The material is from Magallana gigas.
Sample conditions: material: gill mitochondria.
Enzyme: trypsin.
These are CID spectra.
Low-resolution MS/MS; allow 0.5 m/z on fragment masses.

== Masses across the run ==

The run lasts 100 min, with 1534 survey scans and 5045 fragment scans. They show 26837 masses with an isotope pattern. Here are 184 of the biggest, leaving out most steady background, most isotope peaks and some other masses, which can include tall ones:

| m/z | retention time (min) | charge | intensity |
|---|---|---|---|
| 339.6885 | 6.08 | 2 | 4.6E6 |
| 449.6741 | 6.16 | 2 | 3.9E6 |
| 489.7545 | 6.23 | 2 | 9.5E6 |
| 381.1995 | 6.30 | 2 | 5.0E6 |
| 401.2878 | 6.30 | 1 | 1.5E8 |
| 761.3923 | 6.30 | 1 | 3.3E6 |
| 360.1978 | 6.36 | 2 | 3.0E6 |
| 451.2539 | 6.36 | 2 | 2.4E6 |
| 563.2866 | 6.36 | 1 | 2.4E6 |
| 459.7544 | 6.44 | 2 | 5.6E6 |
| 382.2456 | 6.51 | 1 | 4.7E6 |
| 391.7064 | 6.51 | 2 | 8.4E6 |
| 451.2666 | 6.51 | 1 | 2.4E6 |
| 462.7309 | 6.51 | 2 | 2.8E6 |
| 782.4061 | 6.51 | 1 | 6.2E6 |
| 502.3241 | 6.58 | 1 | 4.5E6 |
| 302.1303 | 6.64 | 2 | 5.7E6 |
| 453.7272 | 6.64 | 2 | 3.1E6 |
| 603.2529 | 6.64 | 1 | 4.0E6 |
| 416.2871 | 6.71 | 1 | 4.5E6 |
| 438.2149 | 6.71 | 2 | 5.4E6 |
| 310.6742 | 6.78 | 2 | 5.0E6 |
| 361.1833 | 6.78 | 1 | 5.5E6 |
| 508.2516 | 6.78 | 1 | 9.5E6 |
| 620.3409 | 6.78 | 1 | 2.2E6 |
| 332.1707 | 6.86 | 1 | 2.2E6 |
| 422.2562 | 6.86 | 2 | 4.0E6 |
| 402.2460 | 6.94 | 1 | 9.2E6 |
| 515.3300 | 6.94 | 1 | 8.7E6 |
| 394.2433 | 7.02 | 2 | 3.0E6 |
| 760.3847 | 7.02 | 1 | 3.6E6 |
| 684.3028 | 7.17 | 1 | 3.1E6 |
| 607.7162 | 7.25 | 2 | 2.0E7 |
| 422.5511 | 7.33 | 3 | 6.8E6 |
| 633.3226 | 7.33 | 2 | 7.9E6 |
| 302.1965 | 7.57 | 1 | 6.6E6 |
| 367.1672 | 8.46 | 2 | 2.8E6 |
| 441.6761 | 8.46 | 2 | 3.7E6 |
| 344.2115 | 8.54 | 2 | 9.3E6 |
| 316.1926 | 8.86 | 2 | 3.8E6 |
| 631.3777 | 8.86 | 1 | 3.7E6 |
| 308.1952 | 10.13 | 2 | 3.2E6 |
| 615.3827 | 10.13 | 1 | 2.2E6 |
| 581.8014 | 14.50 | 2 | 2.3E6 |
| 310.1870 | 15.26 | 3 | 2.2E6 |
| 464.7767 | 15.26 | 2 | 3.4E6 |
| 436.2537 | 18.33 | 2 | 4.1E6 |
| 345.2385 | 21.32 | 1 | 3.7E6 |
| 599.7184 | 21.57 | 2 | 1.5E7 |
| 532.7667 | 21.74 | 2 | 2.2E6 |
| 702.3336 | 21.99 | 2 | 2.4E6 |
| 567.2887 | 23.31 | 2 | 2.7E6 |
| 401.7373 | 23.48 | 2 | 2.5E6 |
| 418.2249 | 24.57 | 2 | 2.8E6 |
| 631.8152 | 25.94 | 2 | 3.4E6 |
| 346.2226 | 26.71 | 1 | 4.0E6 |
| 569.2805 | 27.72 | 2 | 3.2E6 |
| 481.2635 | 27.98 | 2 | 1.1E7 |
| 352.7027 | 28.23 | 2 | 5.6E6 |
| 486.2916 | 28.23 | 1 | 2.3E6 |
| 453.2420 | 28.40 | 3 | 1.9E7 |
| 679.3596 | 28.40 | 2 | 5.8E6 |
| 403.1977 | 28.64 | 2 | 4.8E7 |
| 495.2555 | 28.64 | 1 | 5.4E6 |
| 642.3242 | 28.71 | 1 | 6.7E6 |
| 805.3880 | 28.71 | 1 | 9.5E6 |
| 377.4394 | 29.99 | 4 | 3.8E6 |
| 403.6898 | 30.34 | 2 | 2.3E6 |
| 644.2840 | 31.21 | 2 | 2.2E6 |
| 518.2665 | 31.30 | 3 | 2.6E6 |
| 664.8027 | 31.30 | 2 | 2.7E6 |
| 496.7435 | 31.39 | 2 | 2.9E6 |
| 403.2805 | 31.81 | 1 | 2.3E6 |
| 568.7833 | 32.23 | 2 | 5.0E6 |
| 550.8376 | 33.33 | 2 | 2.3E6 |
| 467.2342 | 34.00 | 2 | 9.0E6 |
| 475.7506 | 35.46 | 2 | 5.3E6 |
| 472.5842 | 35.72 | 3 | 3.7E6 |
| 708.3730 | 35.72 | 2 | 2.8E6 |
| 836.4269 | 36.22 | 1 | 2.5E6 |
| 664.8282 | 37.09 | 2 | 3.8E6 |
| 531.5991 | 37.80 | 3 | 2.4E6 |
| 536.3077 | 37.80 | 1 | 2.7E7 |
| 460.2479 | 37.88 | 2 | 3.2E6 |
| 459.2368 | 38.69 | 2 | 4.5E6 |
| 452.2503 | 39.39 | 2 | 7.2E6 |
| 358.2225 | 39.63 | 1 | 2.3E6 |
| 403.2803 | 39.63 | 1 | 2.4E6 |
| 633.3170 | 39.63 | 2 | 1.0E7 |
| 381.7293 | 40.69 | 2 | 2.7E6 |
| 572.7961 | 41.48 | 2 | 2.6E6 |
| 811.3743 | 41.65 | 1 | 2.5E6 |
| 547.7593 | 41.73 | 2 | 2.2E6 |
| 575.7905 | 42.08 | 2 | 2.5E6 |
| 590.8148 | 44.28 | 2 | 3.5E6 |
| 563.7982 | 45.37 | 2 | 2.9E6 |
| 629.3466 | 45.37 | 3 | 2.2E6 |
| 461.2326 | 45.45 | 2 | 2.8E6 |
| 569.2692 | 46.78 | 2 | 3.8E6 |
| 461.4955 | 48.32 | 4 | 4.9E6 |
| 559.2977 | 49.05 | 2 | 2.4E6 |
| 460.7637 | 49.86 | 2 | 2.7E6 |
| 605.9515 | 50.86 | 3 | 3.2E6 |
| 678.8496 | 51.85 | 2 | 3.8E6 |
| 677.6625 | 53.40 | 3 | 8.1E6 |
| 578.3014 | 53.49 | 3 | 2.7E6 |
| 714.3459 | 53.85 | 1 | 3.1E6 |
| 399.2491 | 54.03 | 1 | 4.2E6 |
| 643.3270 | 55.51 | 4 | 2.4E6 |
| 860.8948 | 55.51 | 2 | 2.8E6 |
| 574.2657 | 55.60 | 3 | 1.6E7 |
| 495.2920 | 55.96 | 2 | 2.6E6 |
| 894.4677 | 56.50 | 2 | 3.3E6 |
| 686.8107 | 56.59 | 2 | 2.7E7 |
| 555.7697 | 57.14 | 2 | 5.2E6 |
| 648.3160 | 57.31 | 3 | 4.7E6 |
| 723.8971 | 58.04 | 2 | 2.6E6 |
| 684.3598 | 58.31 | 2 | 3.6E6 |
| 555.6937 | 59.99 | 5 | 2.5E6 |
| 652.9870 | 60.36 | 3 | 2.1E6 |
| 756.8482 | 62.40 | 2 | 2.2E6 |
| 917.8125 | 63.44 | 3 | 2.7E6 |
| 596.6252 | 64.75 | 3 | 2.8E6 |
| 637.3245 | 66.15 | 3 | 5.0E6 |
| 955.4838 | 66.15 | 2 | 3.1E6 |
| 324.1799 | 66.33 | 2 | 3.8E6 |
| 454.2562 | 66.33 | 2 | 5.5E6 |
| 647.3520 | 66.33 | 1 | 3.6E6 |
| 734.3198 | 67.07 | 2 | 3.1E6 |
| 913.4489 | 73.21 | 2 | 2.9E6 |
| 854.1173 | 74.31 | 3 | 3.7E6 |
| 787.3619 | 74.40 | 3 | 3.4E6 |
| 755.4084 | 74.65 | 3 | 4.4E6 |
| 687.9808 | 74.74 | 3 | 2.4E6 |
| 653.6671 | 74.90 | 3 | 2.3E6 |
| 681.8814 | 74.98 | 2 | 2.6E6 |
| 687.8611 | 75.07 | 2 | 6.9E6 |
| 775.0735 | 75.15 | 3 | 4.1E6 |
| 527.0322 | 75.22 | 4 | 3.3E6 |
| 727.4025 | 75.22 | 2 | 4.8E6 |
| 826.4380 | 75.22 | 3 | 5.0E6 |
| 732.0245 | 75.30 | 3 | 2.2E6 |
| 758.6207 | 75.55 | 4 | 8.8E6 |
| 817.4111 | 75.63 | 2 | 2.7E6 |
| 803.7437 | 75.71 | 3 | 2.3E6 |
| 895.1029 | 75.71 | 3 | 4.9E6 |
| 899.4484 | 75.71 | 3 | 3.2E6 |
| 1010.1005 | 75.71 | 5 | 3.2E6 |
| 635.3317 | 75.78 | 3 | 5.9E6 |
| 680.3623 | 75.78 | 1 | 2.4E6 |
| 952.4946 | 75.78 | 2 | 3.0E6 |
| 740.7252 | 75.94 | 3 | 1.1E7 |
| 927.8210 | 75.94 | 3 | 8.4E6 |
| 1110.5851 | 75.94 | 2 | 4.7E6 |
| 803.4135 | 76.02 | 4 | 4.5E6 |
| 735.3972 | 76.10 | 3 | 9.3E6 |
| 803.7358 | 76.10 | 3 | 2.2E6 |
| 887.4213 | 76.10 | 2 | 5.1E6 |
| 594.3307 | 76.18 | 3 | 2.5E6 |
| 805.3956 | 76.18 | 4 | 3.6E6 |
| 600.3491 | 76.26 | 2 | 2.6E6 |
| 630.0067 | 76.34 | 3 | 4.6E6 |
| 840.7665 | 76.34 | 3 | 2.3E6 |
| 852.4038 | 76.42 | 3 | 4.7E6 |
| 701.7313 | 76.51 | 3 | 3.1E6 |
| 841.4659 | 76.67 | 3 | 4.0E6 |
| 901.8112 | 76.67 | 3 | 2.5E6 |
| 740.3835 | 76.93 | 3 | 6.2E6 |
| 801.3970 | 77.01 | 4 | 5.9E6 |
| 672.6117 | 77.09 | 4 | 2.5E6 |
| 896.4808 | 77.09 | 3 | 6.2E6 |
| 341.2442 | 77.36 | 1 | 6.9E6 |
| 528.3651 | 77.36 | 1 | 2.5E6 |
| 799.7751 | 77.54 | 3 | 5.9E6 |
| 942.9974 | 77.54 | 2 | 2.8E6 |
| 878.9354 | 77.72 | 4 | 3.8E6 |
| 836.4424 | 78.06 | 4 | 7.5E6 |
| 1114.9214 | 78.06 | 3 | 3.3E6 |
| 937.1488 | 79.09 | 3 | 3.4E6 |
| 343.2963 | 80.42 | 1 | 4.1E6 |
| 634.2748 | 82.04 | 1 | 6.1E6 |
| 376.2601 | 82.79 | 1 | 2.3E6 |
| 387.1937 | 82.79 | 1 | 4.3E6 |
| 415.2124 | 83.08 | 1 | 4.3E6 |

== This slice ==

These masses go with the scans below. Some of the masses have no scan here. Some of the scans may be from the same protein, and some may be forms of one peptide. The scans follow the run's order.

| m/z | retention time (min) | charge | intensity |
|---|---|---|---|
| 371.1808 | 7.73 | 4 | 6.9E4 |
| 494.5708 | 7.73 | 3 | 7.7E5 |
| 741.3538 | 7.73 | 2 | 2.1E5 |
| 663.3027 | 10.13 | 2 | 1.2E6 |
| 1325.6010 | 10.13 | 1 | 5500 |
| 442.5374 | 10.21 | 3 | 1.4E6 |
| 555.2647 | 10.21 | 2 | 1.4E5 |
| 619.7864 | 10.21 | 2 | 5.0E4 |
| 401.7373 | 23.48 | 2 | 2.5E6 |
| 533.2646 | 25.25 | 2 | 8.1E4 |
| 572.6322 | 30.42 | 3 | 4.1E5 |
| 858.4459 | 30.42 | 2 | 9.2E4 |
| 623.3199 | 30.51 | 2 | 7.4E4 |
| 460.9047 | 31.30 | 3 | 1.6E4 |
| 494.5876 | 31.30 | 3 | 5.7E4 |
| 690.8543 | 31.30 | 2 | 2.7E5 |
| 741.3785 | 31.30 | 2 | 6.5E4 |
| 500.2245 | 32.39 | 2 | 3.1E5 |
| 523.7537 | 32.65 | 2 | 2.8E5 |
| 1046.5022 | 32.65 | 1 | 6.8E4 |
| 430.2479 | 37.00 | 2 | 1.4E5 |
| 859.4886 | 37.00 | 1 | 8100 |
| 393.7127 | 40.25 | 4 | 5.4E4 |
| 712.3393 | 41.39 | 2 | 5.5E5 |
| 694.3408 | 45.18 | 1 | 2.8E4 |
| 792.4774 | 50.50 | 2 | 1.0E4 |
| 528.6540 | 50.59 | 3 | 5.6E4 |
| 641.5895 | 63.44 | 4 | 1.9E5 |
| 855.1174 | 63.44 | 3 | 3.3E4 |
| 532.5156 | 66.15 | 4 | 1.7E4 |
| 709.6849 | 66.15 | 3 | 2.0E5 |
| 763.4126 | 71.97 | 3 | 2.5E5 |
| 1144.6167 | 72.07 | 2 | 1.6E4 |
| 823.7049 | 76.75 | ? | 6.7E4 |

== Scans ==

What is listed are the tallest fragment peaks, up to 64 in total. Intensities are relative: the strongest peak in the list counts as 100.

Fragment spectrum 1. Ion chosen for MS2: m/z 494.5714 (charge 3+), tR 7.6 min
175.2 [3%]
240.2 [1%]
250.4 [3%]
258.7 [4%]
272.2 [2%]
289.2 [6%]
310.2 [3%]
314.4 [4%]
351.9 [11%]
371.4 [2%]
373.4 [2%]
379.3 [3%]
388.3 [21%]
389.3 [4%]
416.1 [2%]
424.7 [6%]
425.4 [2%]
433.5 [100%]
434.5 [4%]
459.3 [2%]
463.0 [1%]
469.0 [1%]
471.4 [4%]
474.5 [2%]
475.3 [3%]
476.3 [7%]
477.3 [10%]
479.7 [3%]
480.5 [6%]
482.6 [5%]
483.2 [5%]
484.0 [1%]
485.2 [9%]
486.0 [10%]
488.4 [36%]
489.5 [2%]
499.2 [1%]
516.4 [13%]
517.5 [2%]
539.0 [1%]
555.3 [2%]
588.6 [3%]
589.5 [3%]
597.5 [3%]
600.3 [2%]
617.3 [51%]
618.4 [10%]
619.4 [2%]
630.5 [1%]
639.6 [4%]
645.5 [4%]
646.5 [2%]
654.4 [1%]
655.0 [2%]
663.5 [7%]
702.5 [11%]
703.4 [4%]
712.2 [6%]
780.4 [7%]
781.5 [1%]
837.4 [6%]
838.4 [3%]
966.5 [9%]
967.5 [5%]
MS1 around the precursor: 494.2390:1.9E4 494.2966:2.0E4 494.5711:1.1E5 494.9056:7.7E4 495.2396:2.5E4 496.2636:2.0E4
Putative peptide: RSEDEYGEKVNR
Confidence: confident, 99%
Assignments: 175.2 is y1; 272.2 is y2-NH3; 289.2 is y2; 351.9 is y6²⁺; 373.4 is b3; 388.3 is y3; 389.3 is y3 iso1; 433.5 is y7²⁺; 488.4 is b4; 489.5 is b4 iso1; 516.4 is y4; 517.5 is y4 iso1; 597.5 is b10²⁺; 617.3 is b5; 618.4 is b5 iso1; 663.5 is y11²⁺; 702.5 is y6; 703.4 is y6 iso1; 780.4 is b6; 781.5 is b6 iso1; 837.4 is b7; 838.4 is b7 iso1; 966.5 is b8; 967.5 is b8 iso1

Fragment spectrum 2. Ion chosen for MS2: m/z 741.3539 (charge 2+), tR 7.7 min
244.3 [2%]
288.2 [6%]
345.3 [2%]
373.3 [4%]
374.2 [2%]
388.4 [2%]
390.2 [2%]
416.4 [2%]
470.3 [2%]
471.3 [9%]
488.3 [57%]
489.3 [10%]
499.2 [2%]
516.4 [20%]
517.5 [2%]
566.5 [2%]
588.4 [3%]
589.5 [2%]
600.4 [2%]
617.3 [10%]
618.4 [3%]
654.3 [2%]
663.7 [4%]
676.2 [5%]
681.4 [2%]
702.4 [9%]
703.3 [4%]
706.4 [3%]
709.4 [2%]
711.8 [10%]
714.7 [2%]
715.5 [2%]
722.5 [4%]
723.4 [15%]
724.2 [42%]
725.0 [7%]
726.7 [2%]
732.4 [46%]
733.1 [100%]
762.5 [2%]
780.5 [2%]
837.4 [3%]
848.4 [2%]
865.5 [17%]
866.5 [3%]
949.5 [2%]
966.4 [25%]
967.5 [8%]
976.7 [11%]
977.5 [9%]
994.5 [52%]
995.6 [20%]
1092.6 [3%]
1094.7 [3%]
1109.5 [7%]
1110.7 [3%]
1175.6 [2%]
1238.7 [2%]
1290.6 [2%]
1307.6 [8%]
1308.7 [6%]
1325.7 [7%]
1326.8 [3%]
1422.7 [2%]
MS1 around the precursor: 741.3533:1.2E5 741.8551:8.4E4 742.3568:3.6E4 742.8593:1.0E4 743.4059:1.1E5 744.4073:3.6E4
Same neutral mass as scan 1, at another charge and at about the same time. The peaks in common include scan 1's b4, b5, b6, b7, b8, y3, y4 and y6.
Putative peptide: RSEDEYGEKVNR
Confidence: confident, 99%
Assignments: 345.3 is a3; 373.3 is b3; 388.4 is y3; 470.3 is b4-H2O; 471.3 is b4-NH3; 488.3 is b4; 489.3 is b4 iso1; 516.4 is y4; 517.5 is y4 iso1; 617.3 is b5; 618.4 is b5 iso1; 702.4 is y6; 703.3 is y6 iso1; 732.4 is parent-H2O²⁺; 780.5 is b6; 837.4 is b7; 848.4 is y7-NH3; 865.5 is y7; 866.5 is y7 iso1; 949.5 is b8-NH3; 966.4 is b8; 967.5 is b8 iso1; 994.5 is y8; 995.6 is y8 iso1; 1092.6 is y9-NH3; 1094.7 is b9; 1109.5 is y9; 1110.7 is y9 iso1; 1175.6 is b10-H2O; 1238.7 is y10; 1290.6 is b11-NH3; 1307.6 is b11; 1325.7 is y11; 1326.8 is y11 iso1

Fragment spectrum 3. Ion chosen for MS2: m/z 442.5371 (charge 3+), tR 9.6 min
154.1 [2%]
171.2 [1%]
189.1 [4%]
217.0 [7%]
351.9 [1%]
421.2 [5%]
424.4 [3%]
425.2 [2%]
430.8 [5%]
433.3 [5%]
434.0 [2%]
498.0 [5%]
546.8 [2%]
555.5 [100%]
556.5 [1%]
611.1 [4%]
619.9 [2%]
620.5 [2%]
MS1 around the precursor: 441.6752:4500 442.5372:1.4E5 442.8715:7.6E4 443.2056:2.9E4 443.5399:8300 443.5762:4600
Putative peptide: SEDEYGEKVNR
Confidence: confident, 99%
Assignments: 189.1 is a2; 217.0 is b2; 424.4 is y7-H2O²⁺; 498.0 is y8²⁺; 555.5 is y9²⁺; 619.9 is y10²⁺

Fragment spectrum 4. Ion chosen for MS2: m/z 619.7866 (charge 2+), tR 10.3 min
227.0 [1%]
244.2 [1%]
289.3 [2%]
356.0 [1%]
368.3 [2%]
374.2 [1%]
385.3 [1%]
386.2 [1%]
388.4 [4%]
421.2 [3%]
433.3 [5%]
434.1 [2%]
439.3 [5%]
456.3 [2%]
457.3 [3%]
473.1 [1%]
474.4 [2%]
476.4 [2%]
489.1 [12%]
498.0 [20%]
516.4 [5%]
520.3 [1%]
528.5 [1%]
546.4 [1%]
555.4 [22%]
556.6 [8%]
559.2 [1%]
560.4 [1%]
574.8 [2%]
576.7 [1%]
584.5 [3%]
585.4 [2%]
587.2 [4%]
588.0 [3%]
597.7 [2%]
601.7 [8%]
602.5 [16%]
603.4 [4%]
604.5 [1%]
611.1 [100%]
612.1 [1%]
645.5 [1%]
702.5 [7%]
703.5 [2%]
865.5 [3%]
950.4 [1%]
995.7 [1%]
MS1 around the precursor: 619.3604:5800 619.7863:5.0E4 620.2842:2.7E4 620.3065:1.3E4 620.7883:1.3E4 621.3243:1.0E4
Relative to scan 1, this peptide measures about 243.13 Da lighter. Shared peaks include that scan's y2, y3, y4, y6 and y7²⁺.
Putative peptide: EDEYGEKVNR
Confidence: confident, 99%
Assignments: 289.3 is y2; 388.4 is y3; 433.3 is y7²⁺; 489.1 is y8-H2O²⁺; 498.0 is y8²⁺; 516.4 is y4; 555.4 is y9²⁺; 611.1 is parent-H2O²⁺; 702.5 is y6; 703.5 is y6 iso1; 865.5 is y7

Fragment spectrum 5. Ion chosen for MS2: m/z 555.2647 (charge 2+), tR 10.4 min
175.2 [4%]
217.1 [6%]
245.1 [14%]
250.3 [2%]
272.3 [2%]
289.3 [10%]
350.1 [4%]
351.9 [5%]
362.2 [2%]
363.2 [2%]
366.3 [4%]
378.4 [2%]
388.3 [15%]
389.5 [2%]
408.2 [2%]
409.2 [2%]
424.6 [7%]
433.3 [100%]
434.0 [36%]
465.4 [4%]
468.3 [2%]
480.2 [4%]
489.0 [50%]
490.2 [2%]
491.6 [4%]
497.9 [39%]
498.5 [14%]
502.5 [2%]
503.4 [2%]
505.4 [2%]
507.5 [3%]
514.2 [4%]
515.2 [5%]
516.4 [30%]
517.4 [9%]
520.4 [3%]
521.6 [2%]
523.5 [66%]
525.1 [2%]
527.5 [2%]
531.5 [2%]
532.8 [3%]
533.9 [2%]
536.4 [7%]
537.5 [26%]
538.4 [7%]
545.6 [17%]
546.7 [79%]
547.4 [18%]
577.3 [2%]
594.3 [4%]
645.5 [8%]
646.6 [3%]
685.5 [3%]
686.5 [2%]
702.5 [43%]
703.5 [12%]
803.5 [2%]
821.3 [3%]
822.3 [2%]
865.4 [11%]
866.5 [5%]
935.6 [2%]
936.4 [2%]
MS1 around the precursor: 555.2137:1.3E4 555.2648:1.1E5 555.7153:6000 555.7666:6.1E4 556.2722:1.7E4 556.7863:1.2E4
Relative to scan 4, the neutral mass is about 129.04 Da lighter. The two peak together, so the shorter may have broken off the longer in the ion source. The peaks in common include that scan's y2, y3, y4, y6, y7, y7²⁺ and y8²⁺.
Putative peptide: DEYGEKVNR
Confidence: confident, 99%
Assignments: 175.2 is y1; 217.1 is a2; 245.1 is b2; 289.3 is y2; 351.9 is y6²⁺; 388.3 is y3; 408.2 is b3; 433.3 is y7²⁺; 465.4 is b4; 489.0 is y8-H2O²⁺; 497.9 is y8²⁺; 516.4 is y4; 517.4 is y4 iso1; 546.7 is parent-H2O²⁺; 594.3 is b5; 645.5 is y5; 646.6 is y5 iso1; 685.5 is y6-NH3; 702.5 is y6; 703.5 is y6 iso1; 803.5 is b7-H2O; 821.3 is b7; 822.3 is b7 iso1; 865.4 is y7; 866.5 is y7 iso1; 935.6 is b8

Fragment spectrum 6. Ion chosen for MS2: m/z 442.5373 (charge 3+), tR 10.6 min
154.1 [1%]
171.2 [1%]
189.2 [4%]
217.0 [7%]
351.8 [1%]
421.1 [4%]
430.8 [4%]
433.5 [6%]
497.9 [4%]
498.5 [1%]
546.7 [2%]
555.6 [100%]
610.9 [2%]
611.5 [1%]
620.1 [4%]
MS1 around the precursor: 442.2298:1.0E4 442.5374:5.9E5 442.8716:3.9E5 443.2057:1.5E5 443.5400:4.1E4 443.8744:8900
Same precursor as scan 3. Recurring here: scan 3's b2, y8²⁺, y9²⁺ and y10²⁺.
Putative peptide: SEDEYGEKVNR
Confidence: confident, 99%
Assignments: 189.2 is a2; 217.0 is b2; 433.5 is y7²⁺; 497.9 is y8²⁺; 555.6 is y9²⁺; 610.9 is y10-H2O²⁺; 620.1 is y10²⁺

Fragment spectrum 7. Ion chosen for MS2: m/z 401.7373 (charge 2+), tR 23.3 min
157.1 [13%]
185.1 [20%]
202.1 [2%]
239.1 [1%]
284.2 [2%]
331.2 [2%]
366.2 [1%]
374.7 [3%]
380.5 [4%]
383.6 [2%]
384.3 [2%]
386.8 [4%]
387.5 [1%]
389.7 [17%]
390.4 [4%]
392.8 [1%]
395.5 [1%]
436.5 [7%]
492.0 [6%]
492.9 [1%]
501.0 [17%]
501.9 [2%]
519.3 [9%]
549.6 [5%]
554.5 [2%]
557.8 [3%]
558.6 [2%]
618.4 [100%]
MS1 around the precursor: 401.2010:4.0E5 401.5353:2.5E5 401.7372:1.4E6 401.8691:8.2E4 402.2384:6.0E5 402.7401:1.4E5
Putative peptide: AIVDTGVK
Confidence: possible, 60%
Assignments: 157.1 is a2; 185.1 is b2; 284.2 is b3; 519.3 is y5; 618.4 is y6

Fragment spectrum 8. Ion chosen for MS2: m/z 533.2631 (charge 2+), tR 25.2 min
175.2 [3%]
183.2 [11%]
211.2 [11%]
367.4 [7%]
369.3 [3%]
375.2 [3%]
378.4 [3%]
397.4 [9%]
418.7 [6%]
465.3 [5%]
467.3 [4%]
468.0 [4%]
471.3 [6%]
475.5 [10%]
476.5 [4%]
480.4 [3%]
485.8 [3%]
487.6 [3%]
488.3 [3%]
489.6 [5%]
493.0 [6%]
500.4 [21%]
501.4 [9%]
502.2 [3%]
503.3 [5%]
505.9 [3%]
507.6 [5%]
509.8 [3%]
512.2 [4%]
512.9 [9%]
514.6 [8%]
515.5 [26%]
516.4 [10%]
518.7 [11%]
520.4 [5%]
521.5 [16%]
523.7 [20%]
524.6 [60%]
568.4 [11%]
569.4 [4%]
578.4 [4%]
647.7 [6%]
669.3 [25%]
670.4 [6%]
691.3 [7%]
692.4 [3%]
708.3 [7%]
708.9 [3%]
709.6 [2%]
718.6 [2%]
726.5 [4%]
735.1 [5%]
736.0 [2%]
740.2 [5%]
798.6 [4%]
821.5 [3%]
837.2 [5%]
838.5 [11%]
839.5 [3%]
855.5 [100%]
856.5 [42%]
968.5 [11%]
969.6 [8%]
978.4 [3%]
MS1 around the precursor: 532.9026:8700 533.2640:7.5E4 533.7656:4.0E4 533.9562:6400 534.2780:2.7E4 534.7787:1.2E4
Putative peptide: PLGETTYER
Confidence: confident, 99%
Assignments: 175.2 is y1; 183.2 is a2; 211.2 is b2; 397.4 is b4; 467.3 is y3; 480.4 is b5-H2O; 524.6 is parent-H2O²⁺; 568.4 is y4; 569.4 is y4 iso1; 669.3 is y5; 670.4 is y5 iso1; 855.5 is y7; 856.5 is y7 iso1; 968.5 is y8; 969.6 is y8 iso1

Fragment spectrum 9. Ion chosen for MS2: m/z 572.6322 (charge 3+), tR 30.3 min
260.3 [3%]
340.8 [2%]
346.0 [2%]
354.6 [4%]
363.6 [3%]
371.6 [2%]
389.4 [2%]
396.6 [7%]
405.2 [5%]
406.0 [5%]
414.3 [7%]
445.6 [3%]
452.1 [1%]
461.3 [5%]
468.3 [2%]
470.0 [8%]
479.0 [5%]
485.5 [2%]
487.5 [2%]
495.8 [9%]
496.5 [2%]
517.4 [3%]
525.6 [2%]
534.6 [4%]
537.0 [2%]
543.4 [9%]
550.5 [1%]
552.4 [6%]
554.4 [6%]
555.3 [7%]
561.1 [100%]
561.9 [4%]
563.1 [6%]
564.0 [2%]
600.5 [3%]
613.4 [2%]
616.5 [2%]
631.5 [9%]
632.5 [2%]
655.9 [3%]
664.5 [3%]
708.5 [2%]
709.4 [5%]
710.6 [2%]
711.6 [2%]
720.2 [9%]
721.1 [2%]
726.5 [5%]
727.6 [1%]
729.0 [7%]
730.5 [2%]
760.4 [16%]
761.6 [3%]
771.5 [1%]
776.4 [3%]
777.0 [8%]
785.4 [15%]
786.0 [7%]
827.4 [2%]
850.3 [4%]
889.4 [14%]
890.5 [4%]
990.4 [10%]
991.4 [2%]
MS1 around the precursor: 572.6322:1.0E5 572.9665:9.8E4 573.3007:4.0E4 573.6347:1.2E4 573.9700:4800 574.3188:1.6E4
Putative peptide: QKVEQLTEENQELK
Confidence: confident, 99%
Assignments: 260.3 is y2; 414.3 is b7²⁺; 495.8 is y8²⁺; 517.4 is y4; 543.4 is b9²⁺ or y9-H2O²⁺; 552.4 is y9²⁺; 600.5 is b10²⁺; 631.5 is y5; 632.5 is y5 iso1; 664.5 is b11²⁺; 708.5 is b6-H2O; 709.4 is b6-NH3; 710.6 is b6-NH3 iso1; 720.2 is b12-H2O²⁺; 726.5 is b6; 727.6 is b6 iso1; 729.0 is b12²⁺; 760.4 is y6; 761.6 is y6 iso1; 785.4 is b13²⁺ or y13-H2O²⁺; 889.4 is y7; 890.5 is y7 iso1; 990.4 is y8; 991.4 is y8 iso1

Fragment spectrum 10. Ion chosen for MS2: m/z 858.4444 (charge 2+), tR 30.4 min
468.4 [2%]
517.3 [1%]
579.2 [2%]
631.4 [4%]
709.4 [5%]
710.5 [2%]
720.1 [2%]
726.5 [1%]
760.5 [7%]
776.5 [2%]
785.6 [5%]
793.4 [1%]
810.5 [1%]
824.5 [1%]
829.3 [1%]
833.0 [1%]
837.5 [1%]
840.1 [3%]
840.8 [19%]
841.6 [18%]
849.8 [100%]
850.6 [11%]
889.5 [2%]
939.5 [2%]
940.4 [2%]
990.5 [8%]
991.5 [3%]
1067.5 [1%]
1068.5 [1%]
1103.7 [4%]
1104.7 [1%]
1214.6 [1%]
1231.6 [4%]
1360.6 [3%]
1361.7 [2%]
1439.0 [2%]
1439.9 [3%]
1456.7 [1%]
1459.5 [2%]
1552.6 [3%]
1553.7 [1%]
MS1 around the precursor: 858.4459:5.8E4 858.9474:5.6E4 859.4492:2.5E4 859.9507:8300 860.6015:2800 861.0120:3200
Same neutral mass as scan 9, in a different charge state and at about the same time. Recurring here: that scan's y4, y5, y6, y7 and y8.
Putative peptide: QKVEQLTEENQELK
Confidence: confident, 99%
Assignments: 468.4 is b4-NH3; 517.3 is y4; 631.4 is y5; 709.4 is b6-NH3; 710.5 is b6-NH3 iso1; 760.5 is y6; 849.8 is parent-H2O²⁺; 889.5 is y7; 990.5 is y8; 991.5 is y8 iso1; 1103.7 is y9; 1104.7 is y9 iso1; 1231.6 is y10; 1360.6 is y11; 1361.7 is y11 iso1; 1439.9 is b12-NH3; 1456.7 is b12

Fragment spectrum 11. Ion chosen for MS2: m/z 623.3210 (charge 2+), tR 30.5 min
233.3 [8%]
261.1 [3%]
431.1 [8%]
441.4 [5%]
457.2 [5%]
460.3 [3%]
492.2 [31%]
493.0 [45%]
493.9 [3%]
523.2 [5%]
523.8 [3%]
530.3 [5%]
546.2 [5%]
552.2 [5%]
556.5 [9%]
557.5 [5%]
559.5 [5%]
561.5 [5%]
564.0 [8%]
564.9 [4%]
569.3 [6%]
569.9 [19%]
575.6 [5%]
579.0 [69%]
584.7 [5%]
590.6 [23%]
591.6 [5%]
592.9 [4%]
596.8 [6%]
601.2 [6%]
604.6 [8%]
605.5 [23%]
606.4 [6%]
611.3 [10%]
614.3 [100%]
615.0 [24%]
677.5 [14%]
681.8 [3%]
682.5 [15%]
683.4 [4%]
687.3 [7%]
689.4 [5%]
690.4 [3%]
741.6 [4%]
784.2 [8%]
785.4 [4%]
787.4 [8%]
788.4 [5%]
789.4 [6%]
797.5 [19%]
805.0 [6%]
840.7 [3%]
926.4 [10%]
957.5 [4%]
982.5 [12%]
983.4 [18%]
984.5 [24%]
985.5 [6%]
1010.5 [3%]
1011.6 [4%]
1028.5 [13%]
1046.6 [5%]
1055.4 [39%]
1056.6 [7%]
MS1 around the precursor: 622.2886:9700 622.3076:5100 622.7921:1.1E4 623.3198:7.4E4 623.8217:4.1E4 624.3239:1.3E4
Putative peptide: AKLQQLDEETA
Confidence: confident, 99%
Assignments: 431.1 is y4-H2O; 441.4 is b4; 546.2 is y5-H2O; 564.0 is y5; 569.3 is b5; 579.0 is b10²⁺ or y10-H2O²⁺; 614.3 is parent-H2O²⁺; 677.5 is y6; 682.5 is b6; 683.4 is b6 iso1; 787.4 is y7-H2O; 797.5 is b7; 926.4 is b8; 1028.5 is y9-H2O; 1046.6 is y9; 1055.4 is b9; 1056.6 is b9 iso1

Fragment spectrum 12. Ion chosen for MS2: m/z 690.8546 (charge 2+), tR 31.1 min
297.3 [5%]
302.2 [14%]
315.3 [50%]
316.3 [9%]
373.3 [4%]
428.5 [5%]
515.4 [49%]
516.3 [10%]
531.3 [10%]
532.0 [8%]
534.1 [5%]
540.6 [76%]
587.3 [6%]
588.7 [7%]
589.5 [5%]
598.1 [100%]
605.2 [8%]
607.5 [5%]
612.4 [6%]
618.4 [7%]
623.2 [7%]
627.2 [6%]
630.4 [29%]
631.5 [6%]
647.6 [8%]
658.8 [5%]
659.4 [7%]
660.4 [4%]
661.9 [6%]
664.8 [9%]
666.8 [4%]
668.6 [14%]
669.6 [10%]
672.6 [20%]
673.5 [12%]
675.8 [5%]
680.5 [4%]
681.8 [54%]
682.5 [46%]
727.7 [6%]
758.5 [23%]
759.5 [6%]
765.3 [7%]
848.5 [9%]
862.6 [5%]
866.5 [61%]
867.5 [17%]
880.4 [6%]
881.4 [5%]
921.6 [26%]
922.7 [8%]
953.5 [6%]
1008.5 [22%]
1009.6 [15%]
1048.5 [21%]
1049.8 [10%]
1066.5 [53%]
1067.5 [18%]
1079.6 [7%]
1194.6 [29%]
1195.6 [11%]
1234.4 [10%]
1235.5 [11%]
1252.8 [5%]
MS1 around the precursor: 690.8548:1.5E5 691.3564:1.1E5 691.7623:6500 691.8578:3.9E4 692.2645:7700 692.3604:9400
Putative peptide: SVDASYKDSLPAK
Confidence: confident, 99%
Assignments: 297.3 is y3-H2O; 302.2 is b3; 315.3 is y3; 373.3 is b4; 428.5 is y4; 515.4 is y5; 516.3 is y5 iso1; 531.3 is y10-H2O²⁺; 540.6 is y10²⁺; 598.1 is y11²⁺; 612.4 is y6-H2O; 623.2 is b6; 630.4 is y6; 631.5 is y6 iso1; 647.6 is y12²⁺; 681.8 is parent-H2O²⁺; 758.5 is y7; 759.5 is y7 iso1; 848.5 is b8-H2O; 866.5 is b8; 867.5 is b8 iso1; 921.6 is y8; 922.7 is y8 iso1; 953.5 is b9; 1008.5 is y9; 1009.6 is y9 iso1; 1048.5 is b10-H2O; 1066.5 is b10; 1067.5 is b10 iso1; 1079.6 is y10; 1194.6 is y11; 1195.6 is y11 iso1

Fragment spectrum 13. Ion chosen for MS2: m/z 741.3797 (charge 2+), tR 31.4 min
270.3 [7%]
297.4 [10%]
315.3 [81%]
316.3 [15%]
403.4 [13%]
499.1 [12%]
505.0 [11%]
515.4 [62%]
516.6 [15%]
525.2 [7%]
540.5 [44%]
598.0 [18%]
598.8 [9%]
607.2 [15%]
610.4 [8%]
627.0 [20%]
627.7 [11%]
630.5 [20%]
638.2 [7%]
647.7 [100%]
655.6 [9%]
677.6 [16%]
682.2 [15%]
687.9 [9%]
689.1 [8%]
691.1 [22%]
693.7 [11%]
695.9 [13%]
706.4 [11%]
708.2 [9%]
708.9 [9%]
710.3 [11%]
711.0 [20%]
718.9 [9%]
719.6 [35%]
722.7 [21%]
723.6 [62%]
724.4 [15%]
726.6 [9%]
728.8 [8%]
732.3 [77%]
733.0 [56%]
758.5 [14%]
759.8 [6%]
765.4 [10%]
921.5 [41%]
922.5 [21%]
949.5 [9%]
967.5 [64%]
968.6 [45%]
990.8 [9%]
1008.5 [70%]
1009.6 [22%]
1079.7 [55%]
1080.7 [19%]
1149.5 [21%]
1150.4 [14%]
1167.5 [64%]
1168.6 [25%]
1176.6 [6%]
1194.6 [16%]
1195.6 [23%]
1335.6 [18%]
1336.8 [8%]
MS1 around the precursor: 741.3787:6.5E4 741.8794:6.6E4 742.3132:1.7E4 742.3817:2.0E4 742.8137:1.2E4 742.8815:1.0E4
Against scan 12, this peptide measures about 101.05 Da heavier. The two peak together, so the shorter may have broken off the longer in the ion source. Recurring here: that scan's y7, y8, y9, y10, y10²⁺, y11, y11²⁺ and y12²⁺. Moved by the same mass: scan 12's b3 to 403.4 (b4 here), b8 to 967.5 (b9 here), b10 to 1167.5 (b11 here).
Putative peptide: TSVDASYKDSLPAK
Confidence: confident, 99%
Assignments: 270.3 is b3-H2O; 297.4 is y3-H2O; 315.3 is y3; 403.4 is b4; 505.0 is y9²⁺; 515.4 is y5; 516.6 is y5 iso1; 540.5 is y10²⁺; 598.0 is y11²⁺; 630.5 is y6; 647.7 is y12²⁺; 691.1 is y13²⁺; 706.4 is b7-H2O; 732.3 is parent-H2O²⁺; 758.5 is y7; 921.5 is y8; 922.5 is y8 iso1; 949.5 is b9-H2O; 967.5 is b9; 968.6 is b9 iso1; 1008.5 is y9; 1009.6 is y9 iso1; 1079.7 is y10; 1080.7 is y10 iso1; 1149.5 is b11-H2O; 1150.4 is b11-H2O iso1; 1167.5 is b11; 1168.6 is b11 iso1; 1176.6 is y11-H2O; 1194.6 is y11; 1335.6 is b13; 1336.8 is b13 iso1

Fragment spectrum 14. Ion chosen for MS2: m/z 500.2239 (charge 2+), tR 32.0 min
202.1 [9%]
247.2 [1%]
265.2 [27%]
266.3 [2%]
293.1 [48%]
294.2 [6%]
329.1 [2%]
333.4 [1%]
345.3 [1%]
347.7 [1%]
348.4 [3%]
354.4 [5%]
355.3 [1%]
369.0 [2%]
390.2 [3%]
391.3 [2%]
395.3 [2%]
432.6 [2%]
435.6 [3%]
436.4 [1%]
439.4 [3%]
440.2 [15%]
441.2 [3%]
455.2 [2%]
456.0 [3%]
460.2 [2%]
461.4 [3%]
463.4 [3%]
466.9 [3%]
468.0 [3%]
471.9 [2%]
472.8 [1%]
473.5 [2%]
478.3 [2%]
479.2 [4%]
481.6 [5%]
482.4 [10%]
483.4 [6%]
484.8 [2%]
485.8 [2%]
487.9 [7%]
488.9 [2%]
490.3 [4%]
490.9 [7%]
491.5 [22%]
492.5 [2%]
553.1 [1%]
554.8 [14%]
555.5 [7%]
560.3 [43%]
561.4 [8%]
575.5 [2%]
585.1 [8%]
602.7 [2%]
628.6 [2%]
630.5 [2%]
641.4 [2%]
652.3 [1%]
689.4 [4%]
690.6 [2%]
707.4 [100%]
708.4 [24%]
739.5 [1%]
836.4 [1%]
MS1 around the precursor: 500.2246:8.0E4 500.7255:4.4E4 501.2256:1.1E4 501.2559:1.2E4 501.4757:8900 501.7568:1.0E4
Putative peptide: YEFPDSNK
Confidence: confident, 99%
Assignments: 265.2 is a2; 293.1 is b2; 348.4 is y3; 354.4 is y6²⁺; 440.2 is b3; 441.2 is b3 iso1; 463.4 is y4; 491.5 is parent-H2O²⁺; 560.3 is y5; 561.4 is y5 iso1; 689.4 is y6-H2O; 707.4 is y6; 708.4 is y6 iso1

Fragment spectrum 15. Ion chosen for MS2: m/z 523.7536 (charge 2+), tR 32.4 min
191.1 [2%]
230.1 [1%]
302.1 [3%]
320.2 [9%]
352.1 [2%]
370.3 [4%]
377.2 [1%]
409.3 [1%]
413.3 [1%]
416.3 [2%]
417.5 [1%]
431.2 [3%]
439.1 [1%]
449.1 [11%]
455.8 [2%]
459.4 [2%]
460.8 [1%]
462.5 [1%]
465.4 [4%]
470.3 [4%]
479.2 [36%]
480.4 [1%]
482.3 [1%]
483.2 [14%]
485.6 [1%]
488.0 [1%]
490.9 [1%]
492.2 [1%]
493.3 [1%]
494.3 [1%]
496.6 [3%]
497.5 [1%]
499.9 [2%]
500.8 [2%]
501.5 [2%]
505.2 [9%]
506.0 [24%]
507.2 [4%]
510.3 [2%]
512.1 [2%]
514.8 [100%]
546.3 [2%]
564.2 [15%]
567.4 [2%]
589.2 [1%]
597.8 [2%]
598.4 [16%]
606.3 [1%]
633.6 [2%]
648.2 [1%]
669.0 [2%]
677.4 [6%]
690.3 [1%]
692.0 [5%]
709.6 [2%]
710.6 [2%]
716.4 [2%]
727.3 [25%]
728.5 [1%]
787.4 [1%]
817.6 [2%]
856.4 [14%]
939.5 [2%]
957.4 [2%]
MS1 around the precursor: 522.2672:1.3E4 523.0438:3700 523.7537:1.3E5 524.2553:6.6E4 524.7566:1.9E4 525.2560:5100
Compared with scan 11, this peptide measures about 199.13 Da lighter. The peaks in common include scan 11's y5 and y6. Shifted by that mass: scan 11's b5 to 370.3 (b3 here), b6 to 483.2 (b4 here), b7 to 598.4 (b5 here), b8 to 727.3 (b6 here), b9 to 856.4 (b7 here).
Putative peptide: LQQLDEETA
Confidence: confident, 99%
Assignments: 191.1 is y2; 302.1 is y3-H2O; 320.2 is y3; 370.3 is b3; 431.2 is y4-H2O; 449.1 is y4; 465.4 is b4-H2O; 483.2 is b4; 514.8 is parent-H2O²⁺; 546.3 is y5-H2O; 564.2 is y5; 598.4 is b5; 677.4 is y6; 727.3 is b6; 728.5 is b6 iso1; 856.4 is b7; 939.5 is b8-H2O; 957.4 is b8

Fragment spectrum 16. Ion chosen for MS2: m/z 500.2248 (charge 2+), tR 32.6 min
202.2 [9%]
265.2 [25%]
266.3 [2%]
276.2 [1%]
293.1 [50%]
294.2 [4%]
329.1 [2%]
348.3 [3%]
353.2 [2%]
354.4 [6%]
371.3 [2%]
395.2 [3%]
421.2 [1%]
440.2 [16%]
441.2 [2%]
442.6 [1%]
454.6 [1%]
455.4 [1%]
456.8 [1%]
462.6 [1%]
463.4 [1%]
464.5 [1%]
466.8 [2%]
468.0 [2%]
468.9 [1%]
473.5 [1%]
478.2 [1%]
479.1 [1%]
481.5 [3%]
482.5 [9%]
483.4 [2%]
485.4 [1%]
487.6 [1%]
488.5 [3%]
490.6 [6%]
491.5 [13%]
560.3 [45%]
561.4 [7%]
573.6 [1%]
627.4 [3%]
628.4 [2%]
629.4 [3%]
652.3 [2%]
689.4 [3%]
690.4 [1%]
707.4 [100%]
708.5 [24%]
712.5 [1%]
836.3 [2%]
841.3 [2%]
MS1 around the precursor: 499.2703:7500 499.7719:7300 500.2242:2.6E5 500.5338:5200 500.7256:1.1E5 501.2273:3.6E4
The same precursor as scan 14. The peaks in common include scan 14's b2, b3, y3, y5, y6 and y6²⁺.
Putative peptide: YEFPDSNK
Confidence: confident, 98%
Assignments: 265.2 is a2; 293.1 is b2; 348.3 is y3; 354.4 is y6²⁺; 440.2 is b3; 441.2 is b3 iso1; 491.5 is parent-H2O²⁺; 560.3 is y5; 561.4 is y5 iso1; 689.4 is y6-H2O; 707.4 is y6; 708.5 is y6 iso1

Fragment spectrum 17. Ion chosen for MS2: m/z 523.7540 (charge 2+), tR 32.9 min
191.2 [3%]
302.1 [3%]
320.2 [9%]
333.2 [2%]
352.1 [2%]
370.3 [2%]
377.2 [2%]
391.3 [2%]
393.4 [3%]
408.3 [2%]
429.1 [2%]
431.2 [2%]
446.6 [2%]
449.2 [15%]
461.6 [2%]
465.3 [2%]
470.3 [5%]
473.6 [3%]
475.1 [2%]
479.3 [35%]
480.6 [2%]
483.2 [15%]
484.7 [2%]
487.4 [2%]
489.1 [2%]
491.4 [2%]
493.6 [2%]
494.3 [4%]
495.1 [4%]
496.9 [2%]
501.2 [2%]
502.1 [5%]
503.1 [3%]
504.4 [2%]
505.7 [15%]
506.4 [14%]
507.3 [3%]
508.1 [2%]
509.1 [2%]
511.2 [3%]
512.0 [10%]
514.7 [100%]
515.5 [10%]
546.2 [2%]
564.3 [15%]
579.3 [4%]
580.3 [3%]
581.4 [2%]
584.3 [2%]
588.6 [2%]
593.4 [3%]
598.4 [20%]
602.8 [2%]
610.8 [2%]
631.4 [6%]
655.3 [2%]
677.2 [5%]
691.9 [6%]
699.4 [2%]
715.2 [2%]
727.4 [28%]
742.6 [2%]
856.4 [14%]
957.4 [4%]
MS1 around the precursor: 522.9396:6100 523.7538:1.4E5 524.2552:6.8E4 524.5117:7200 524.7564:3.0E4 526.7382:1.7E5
The same precursor as scan 15. The peaks in common include scan 15's b6, b7, b8, y2, y3, y4, y5 and y6.
Putative peptide: LQQLDEETA
Confidence: confident, 99%
Assignments: 191.2 is y2; 302.1 is y3-H2O; 320.2 is y3; 370.3 is b3; 431.2 is y4-H2O; 449.2 is y4; 465.3 is b4-H2O; 483.2 is b4; 514.7 is parent-H2O²⁺; 546.2 is y5-H2O; 564.3 is y5; 598.4 is b5; 677.2 is y6; 727.4 is b6; 856.4 is b7; 957.4 is b8

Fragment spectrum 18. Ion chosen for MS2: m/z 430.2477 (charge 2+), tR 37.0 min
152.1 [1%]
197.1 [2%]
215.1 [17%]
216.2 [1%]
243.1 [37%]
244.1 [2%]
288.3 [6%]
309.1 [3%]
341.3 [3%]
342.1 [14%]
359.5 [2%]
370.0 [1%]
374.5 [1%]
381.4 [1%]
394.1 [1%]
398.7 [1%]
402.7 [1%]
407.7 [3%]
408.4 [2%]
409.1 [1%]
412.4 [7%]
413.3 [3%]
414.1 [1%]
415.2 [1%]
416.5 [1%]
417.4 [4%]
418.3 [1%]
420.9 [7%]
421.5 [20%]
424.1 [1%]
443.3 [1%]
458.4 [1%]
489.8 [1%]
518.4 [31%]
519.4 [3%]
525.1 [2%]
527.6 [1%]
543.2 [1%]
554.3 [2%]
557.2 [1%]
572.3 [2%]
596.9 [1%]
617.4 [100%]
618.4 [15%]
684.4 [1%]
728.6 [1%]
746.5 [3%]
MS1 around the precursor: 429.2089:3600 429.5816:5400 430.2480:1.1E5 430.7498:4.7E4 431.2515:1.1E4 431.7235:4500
Putative peptide: LEVTELR
Confidence: probable, 85%
Assignments: 215.1 is a2; 243.1 is b2; 288.3 is y2; 309.1 is y5²⁺; 342.1 is b3; 417.4 is y3; 418.3 is y3 iso1; 421.5 is parent-H2O²⁺; 518.4 is y4; 519.4 is y4 iso1; 617.4 is y5; 618.4 is y5 iso1; 746.5 is y6

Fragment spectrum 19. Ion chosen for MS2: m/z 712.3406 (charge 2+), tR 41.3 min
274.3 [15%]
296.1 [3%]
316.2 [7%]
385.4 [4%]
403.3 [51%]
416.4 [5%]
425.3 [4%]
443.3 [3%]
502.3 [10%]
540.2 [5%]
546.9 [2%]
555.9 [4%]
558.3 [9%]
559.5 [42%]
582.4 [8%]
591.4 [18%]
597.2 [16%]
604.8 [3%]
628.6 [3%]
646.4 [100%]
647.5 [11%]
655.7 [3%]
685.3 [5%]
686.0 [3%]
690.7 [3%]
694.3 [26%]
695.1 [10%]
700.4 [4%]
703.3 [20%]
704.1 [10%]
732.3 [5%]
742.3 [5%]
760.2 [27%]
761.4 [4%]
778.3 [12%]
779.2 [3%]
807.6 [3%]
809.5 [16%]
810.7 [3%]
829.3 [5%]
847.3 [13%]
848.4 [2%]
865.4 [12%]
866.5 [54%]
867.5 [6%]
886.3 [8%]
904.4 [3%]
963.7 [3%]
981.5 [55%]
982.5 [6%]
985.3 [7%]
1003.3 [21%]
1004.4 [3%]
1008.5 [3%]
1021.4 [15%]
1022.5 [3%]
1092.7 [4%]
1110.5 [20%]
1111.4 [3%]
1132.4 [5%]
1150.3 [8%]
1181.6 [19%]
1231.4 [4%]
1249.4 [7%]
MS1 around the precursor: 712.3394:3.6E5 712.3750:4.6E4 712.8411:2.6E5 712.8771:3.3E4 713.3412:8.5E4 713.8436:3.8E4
Putative peptide: ELAEDGYSGVEVR
Confidence: confident, 99%
Assignments: 274.3 is y2; 296.1 is b3-H2O; 385.4 is y3-H2O; 403.3 is y3; 425.3 is b4-H2O; 443.3 is b4; 502.3 is y4; 540.2 is b5-H2O; 555.9 is y10²⁺; 558.3 is b5; 559.5 is y5; 591.4 is y11²⁺; 597.2 is b6-H2O; 646.4 is y6; 647.5 is y6 iso1; 703.3 is parent-H2O²⁺; 760.2 is b7-H2O; 761.4 is b7-H2O iso1; 778.3 is b7; 779.2 is b7 iso1; 809.5 is y7; 810.7 is y7 iso1; 847.3 is b8-H2O; 865.4 is b8; 866.5 is y8; 867.5 is y8 iso1; 904.4 is b9-H2O; 981.5 is y9; 982.5 is y9 iso1; 1003.3 is b10-H2O; 1004.4 is b10-H2O iso1; 1021.4 is b10; 1022.5 is b10 iso1; 1092.7 is y10-H2O; 1110.5 is y10; 1111.4 is y10 iso1; 1132.4 is b11-H2O; 1150.3 is b11; 1181.6 is y11; 1249.4 is b12

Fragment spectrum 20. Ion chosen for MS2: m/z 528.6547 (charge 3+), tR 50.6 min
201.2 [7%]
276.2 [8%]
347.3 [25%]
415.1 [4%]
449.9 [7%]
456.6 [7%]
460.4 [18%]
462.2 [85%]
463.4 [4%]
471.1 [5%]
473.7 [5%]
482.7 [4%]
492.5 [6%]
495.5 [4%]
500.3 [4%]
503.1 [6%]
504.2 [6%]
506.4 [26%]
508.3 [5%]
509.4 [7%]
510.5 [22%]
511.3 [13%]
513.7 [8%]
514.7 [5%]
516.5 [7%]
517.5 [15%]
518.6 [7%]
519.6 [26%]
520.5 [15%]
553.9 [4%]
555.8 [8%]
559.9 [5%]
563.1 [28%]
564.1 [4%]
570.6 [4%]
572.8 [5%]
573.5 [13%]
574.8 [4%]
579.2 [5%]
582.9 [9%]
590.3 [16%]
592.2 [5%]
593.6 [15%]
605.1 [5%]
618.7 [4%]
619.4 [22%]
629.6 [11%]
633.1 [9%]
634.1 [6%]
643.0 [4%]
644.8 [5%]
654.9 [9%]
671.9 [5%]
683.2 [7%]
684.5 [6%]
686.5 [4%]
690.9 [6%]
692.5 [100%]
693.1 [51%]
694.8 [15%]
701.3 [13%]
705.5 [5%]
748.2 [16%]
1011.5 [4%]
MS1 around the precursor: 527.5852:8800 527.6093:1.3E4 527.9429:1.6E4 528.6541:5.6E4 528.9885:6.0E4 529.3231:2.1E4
Putative peptide: VTPTRTEIIILATR
Confidence: confident, 98%
Assignments: 201.2 is b2; 276.2 is y2; 347.3 is y3; 449.9 is b8²⁺; 460.4 is y4; 462.2 is y12³⁺; 506.4 is b9²⁺ or y9-H2O²⁺; 563.1 is b10²⁺; 573.5 is y5; 593.6 is y10²⁺; 619.4 is b11²⁺; 654.9 is b12²⁺; 686.5 is y6; 692.5 is y12²⁺; 705.5 is b13²⁺; 1011.5 is b9

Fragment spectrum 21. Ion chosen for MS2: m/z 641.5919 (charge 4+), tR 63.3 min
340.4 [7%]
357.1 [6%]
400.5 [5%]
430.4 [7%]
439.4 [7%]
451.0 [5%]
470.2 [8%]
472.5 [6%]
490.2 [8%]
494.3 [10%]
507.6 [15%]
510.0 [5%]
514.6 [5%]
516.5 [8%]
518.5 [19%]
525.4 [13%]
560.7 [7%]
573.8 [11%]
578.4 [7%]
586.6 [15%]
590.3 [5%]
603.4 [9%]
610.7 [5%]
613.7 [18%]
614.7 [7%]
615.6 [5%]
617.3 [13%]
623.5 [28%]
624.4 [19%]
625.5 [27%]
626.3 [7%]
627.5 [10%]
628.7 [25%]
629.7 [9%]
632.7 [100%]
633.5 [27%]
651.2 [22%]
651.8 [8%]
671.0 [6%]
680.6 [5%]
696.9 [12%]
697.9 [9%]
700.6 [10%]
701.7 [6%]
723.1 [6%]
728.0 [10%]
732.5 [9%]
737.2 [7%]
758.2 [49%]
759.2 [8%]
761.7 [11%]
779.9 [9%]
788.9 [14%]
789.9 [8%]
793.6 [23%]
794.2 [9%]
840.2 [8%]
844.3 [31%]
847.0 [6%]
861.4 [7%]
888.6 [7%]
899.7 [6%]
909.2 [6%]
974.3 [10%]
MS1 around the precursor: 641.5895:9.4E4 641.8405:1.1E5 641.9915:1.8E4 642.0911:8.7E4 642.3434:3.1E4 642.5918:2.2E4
Putative peptide: QHLGASGPETADVEALKLEVTELR
Confidence: confident, 99%
Assignments: 490.2 is b10²⁺ or b5-NH3; 494.3 is y8²⁺; 518.5 is y4; 525.4 is b11²⁺; 586.6 is y10²⁺; 617.3 is y5; 623.5 is b13-H2O²⁺ or a7; 632.7 is b13²⁺; 651.2 is y11²⁺ or b7; 696.9 is b14²⁺; 700.6 is y12²⁺; 732.5 is b15²⁺; 758.2 is y13²⁺; 788.9 is b16²⁺; 793.6 is y14²⁺; 844.3 is y15²⁺; 974.3 is b19²⁺

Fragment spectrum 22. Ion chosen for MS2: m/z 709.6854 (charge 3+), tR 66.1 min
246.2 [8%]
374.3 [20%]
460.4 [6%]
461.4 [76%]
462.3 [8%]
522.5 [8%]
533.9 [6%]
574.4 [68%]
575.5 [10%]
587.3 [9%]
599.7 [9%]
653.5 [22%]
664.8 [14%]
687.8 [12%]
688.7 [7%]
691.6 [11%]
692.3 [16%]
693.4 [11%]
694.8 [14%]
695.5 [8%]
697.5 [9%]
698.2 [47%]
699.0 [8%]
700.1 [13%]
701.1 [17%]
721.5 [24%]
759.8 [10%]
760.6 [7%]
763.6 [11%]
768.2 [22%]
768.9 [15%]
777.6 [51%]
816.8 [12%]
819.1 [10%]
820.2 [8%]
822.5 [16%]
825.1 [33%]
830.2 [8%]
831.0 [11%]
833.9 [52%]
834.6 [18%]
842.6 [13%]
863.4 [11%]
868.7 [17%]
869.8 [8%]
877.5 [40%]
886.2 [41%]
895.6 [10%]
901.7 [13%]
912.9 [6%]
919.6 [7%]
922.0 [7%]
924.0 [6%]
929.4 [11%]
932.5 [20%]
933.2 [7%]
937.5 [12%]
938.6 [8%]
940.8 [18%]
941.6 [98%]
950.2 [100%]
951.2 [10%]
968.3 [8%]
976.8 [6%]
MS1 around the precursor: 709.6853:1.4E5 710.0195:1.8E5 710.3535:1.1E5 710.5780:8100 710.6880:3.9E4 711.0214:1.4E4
Putative peptide: VEGASEDKINFDTFLSQAR
Confidence: confident, 99%
Assignments: 246.2 is y2; 374.3 is y3; 461.4 is y4; 462.3 is y4 iso1; 522.5 is b10²⁺; 533.9 is y9-H2O²⁺; 574.4 is y5; 575.5 is y5 iso1; 653.5 is b12²⁺; 721.5 is y6; 777.6 is b14²⁺; 822.5 is y7; 825.1 is b15-H2O²⁺; 833.9 is b15²⁺; 842.6 is y14²⁺; 868.7 is b16-H2O²⁺; 877.5 is b16²⁺; 886.2 is y15²⁺; 919.6 is y8-H2O; 932.5 is b17-H2O²⁺; 937.5 is y8; 938.6 is y8 iso1; 941.6 is b17²⁺; 950.2 is y17²⁺

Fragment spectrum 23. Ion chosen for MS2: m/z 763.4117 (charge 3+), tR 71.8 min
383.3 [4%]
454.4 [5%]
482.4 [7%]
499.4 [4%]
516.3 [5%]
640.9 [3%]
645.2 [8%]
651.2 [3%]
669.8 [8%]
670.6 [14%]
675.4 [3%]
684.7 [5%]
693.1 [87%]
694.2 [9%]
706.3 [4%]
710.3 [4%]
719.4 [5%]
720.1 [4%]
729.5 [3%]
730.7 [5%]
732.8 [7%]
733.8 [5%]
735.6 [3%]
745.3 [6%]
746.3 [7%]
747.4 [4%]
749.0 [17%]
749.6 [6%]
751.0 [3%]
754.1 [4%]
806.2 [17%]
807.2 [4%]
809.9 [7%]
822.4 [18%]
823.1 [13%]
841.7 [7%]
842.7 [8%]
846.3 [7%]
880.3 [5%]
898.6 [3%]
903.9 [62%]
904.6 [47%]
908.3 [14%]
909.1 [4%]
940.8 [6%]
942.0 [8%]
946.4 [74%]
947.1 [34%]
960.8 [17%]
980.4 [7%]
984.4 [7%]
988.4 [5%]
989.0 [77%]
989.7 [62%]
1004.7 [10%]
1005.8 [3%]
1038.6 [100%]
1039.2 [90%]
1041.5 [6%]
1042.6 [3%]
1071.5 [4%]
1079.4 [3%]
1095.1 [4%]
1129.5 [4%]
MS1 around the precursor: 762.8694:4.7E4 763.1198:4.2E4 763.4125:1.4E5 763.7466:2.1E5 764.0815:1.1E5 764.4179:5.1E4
Putative peptide: VLVGLYEEPEKPNNALDFLK
Confidence: confident, 99%
Assignments: 482.4 is b5; 645.2 is y11²⁺ or b6; 693.1 is y18³⁺ or y12²⁺; 706.3 is y6; 749.0 is y13-H2O²⁺; 822.4 is y14²⁺; 903.9 is y15²⁺; 960.8 is y16²⁺; 989.0 is y17²⁺; 1038.6 is y18²⁺; 1095.1 is y19²⁺; 1129.5 is b10

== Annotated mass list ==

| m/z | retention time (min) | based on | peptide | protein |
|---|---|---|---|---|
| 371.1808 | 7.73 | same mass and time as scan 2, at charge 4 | RSEDEYGEKVNR | Cholecystokinin receptor (K1PWJ3) |
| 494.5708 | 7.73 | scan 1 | RSEDEYGEKVNR | Cholecystokinin receptor (K1PWJ3) |
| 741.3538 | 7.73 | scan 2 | RSEDEYGEKVNR | Cholecystokinin receptor (K1PWJ3) |
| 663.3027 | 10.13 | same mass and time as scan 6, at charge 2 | SEDEYGEKVNR | Cholecystokinin receptor (K1PWJ3) |
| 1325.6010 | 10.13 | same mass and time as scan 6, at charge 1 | SEDEYGEKVNR | Cholecystokinin receptor (K1PWJ3) |
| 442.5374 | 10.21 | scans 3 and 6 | SEDEYGEKVNR | Cholecystokinin receptor (K1PWJ3) |
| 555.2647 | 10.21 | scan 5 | DEYGEKVNR | Cholecystokinin receptor (K1PWJ3) |
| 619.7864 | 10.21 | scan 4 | EDEYGEKVNR | Cholecystokinin receptor (K1PWJ3) |
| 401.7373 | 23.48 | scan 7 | AIVDTGVK (uncertain) | Cholecystokinin receptor (K1PWJ3), if the peptide is right |
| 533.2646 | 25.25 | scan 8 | PLGETTYER | Uncharacterized protein (A0A8W8J2V0) |
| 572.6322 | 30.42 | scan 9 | QKVEQLTEENQELK | c-Myc-binding protein (A0A8W8MNL6) |
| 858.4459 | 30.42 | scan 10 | QKVEQLTEENQELK | c-Myc-binding protein (A0A8W8MNL6) |
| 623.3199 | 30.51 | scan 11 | AKLQQLDEETA | c-Myc-binding protein (A0A8W8MNL6) |
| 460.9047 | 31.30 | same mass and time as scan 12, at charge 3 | SVDASYKDSLPAK | Cytochrome c oxidase subunit 6A1, mitochondrial (K1QFF1) |
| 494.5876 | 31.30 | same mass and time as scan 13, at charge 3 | TSVDASYKDSLPAK | Cytochrome c oxidase subunit 6A1, mitochondrial (K1QFF1) |
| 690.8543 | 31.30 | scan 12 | SVDASYKDSLPAK | Cytochrome c oxidase subunit 6A1, mitochondrial (K1QFF1) |
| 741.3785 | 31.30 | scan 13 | TSVDASYKDSLPAK | Cytochrome c oxidase subunit 6A1, mitochondrial (K1QFF1) |
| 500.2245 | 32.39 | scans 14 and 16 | YEFPDSNK | Uncharacterized protein (A0A8W8J2V0) |
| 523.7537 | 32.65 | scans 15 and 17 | LQQLDEETA | c-Myc-binding protein (A0A8W8MNL6) |
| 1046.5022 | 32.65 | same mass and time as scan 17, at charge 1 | LQQLDEETA | c-Myc-binding protein (A0A8W8MNL6) |
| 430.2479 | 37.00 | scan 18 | LEVTELR | c-Myc-binding protein (A0A8W8MNL6) |
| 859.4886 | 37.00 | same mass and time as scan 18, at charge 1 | LEVTELR | c-Myc-binding protein (A0A8W8MNL6) |
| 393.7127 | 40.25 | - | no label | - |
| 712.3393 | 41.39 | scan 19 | ELAEDGYSGVEVR | 40S ribosomal protein S3 (A0A8W8LEA1) |
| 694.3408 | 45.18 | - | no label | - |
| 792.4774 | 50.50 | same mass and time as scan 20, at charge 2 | VTPTRTEIIILATR | 40S ribosomal protein S3 (A0A8W8LEA1) |
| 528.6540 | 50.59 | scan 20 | VTPTRTEIIILATR | 40S ribosomal protein S3 (A0A8W8LEA1) |
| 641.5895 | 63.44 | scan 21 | QHLGASGPETADVEALKLEVTELR | c-Myc-binding protein (A0A8W8MNL6) |
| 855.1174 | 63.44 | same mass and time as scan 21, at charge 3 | QHLGASGPETADVEALKLEVTELR | c-Myc-binding protein (A0A8W8MNL6) |
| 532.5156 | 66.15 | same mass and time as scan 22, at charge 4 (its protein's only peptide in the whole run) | VEGASEDKINFDTFLSQAR | EF-hand domain-containing protein (K1Q101) (rests on one peptide) |
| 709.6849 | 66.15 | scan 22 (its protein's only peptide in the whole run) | VEGASEDKINFDTFLSQAR | EF-hand domain-containing protein (K1Q101) (rests on one peptide) |
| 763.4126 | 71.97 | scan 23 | VLVGLYEEPEKPNNALDFLK | c-Myc-binding protein (A0A8W8MNL6) |
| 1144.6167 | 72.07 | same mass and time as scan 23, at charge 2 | VLVGLYEEPEKPNNALDFLK | c-Myc-binding protein (A0A8W8MNL6) |
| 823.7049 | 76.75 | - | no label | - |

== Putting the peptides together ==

- Scans 1, 2, 3, 4, 5 and 6: 4 peptides of Cholecystokinin receptor (CGI_10019611, K1PWJ3, Magallana gigas). These scans cover residues 383-394 of its 447 residues. Scan 7 may belong here too.
- Scans 8, 14 and 16: 2 peptides of Uncharacterized protein (A0A8W8J2V0, Magallana gigas). These scans cover residues 339-347 and 356-363 of its 372 residues.
- Scans 9, 10, 11, 15, 17, 18, 21 and 23: 6 peptides of c-Myc-binding protein (A0A8W8MNL6, Magallana gigas). These scans cover residues 30-98 of its 98 residues.
- Scans 12 and 13: 2 peptides of Cytochrome c oxidase subunit 6A1, mitochondrial (CGI_10008574, K1QFF1, Magallana gigas). These scans cover residues 21-34 of its 130 residues.
- Scans 19 and 20: 2 peptides of 40S ribosomal protein S3 (A0A8W8LEA1, Magallana gigas). These scans cover residues 28-54 of its 239 residues.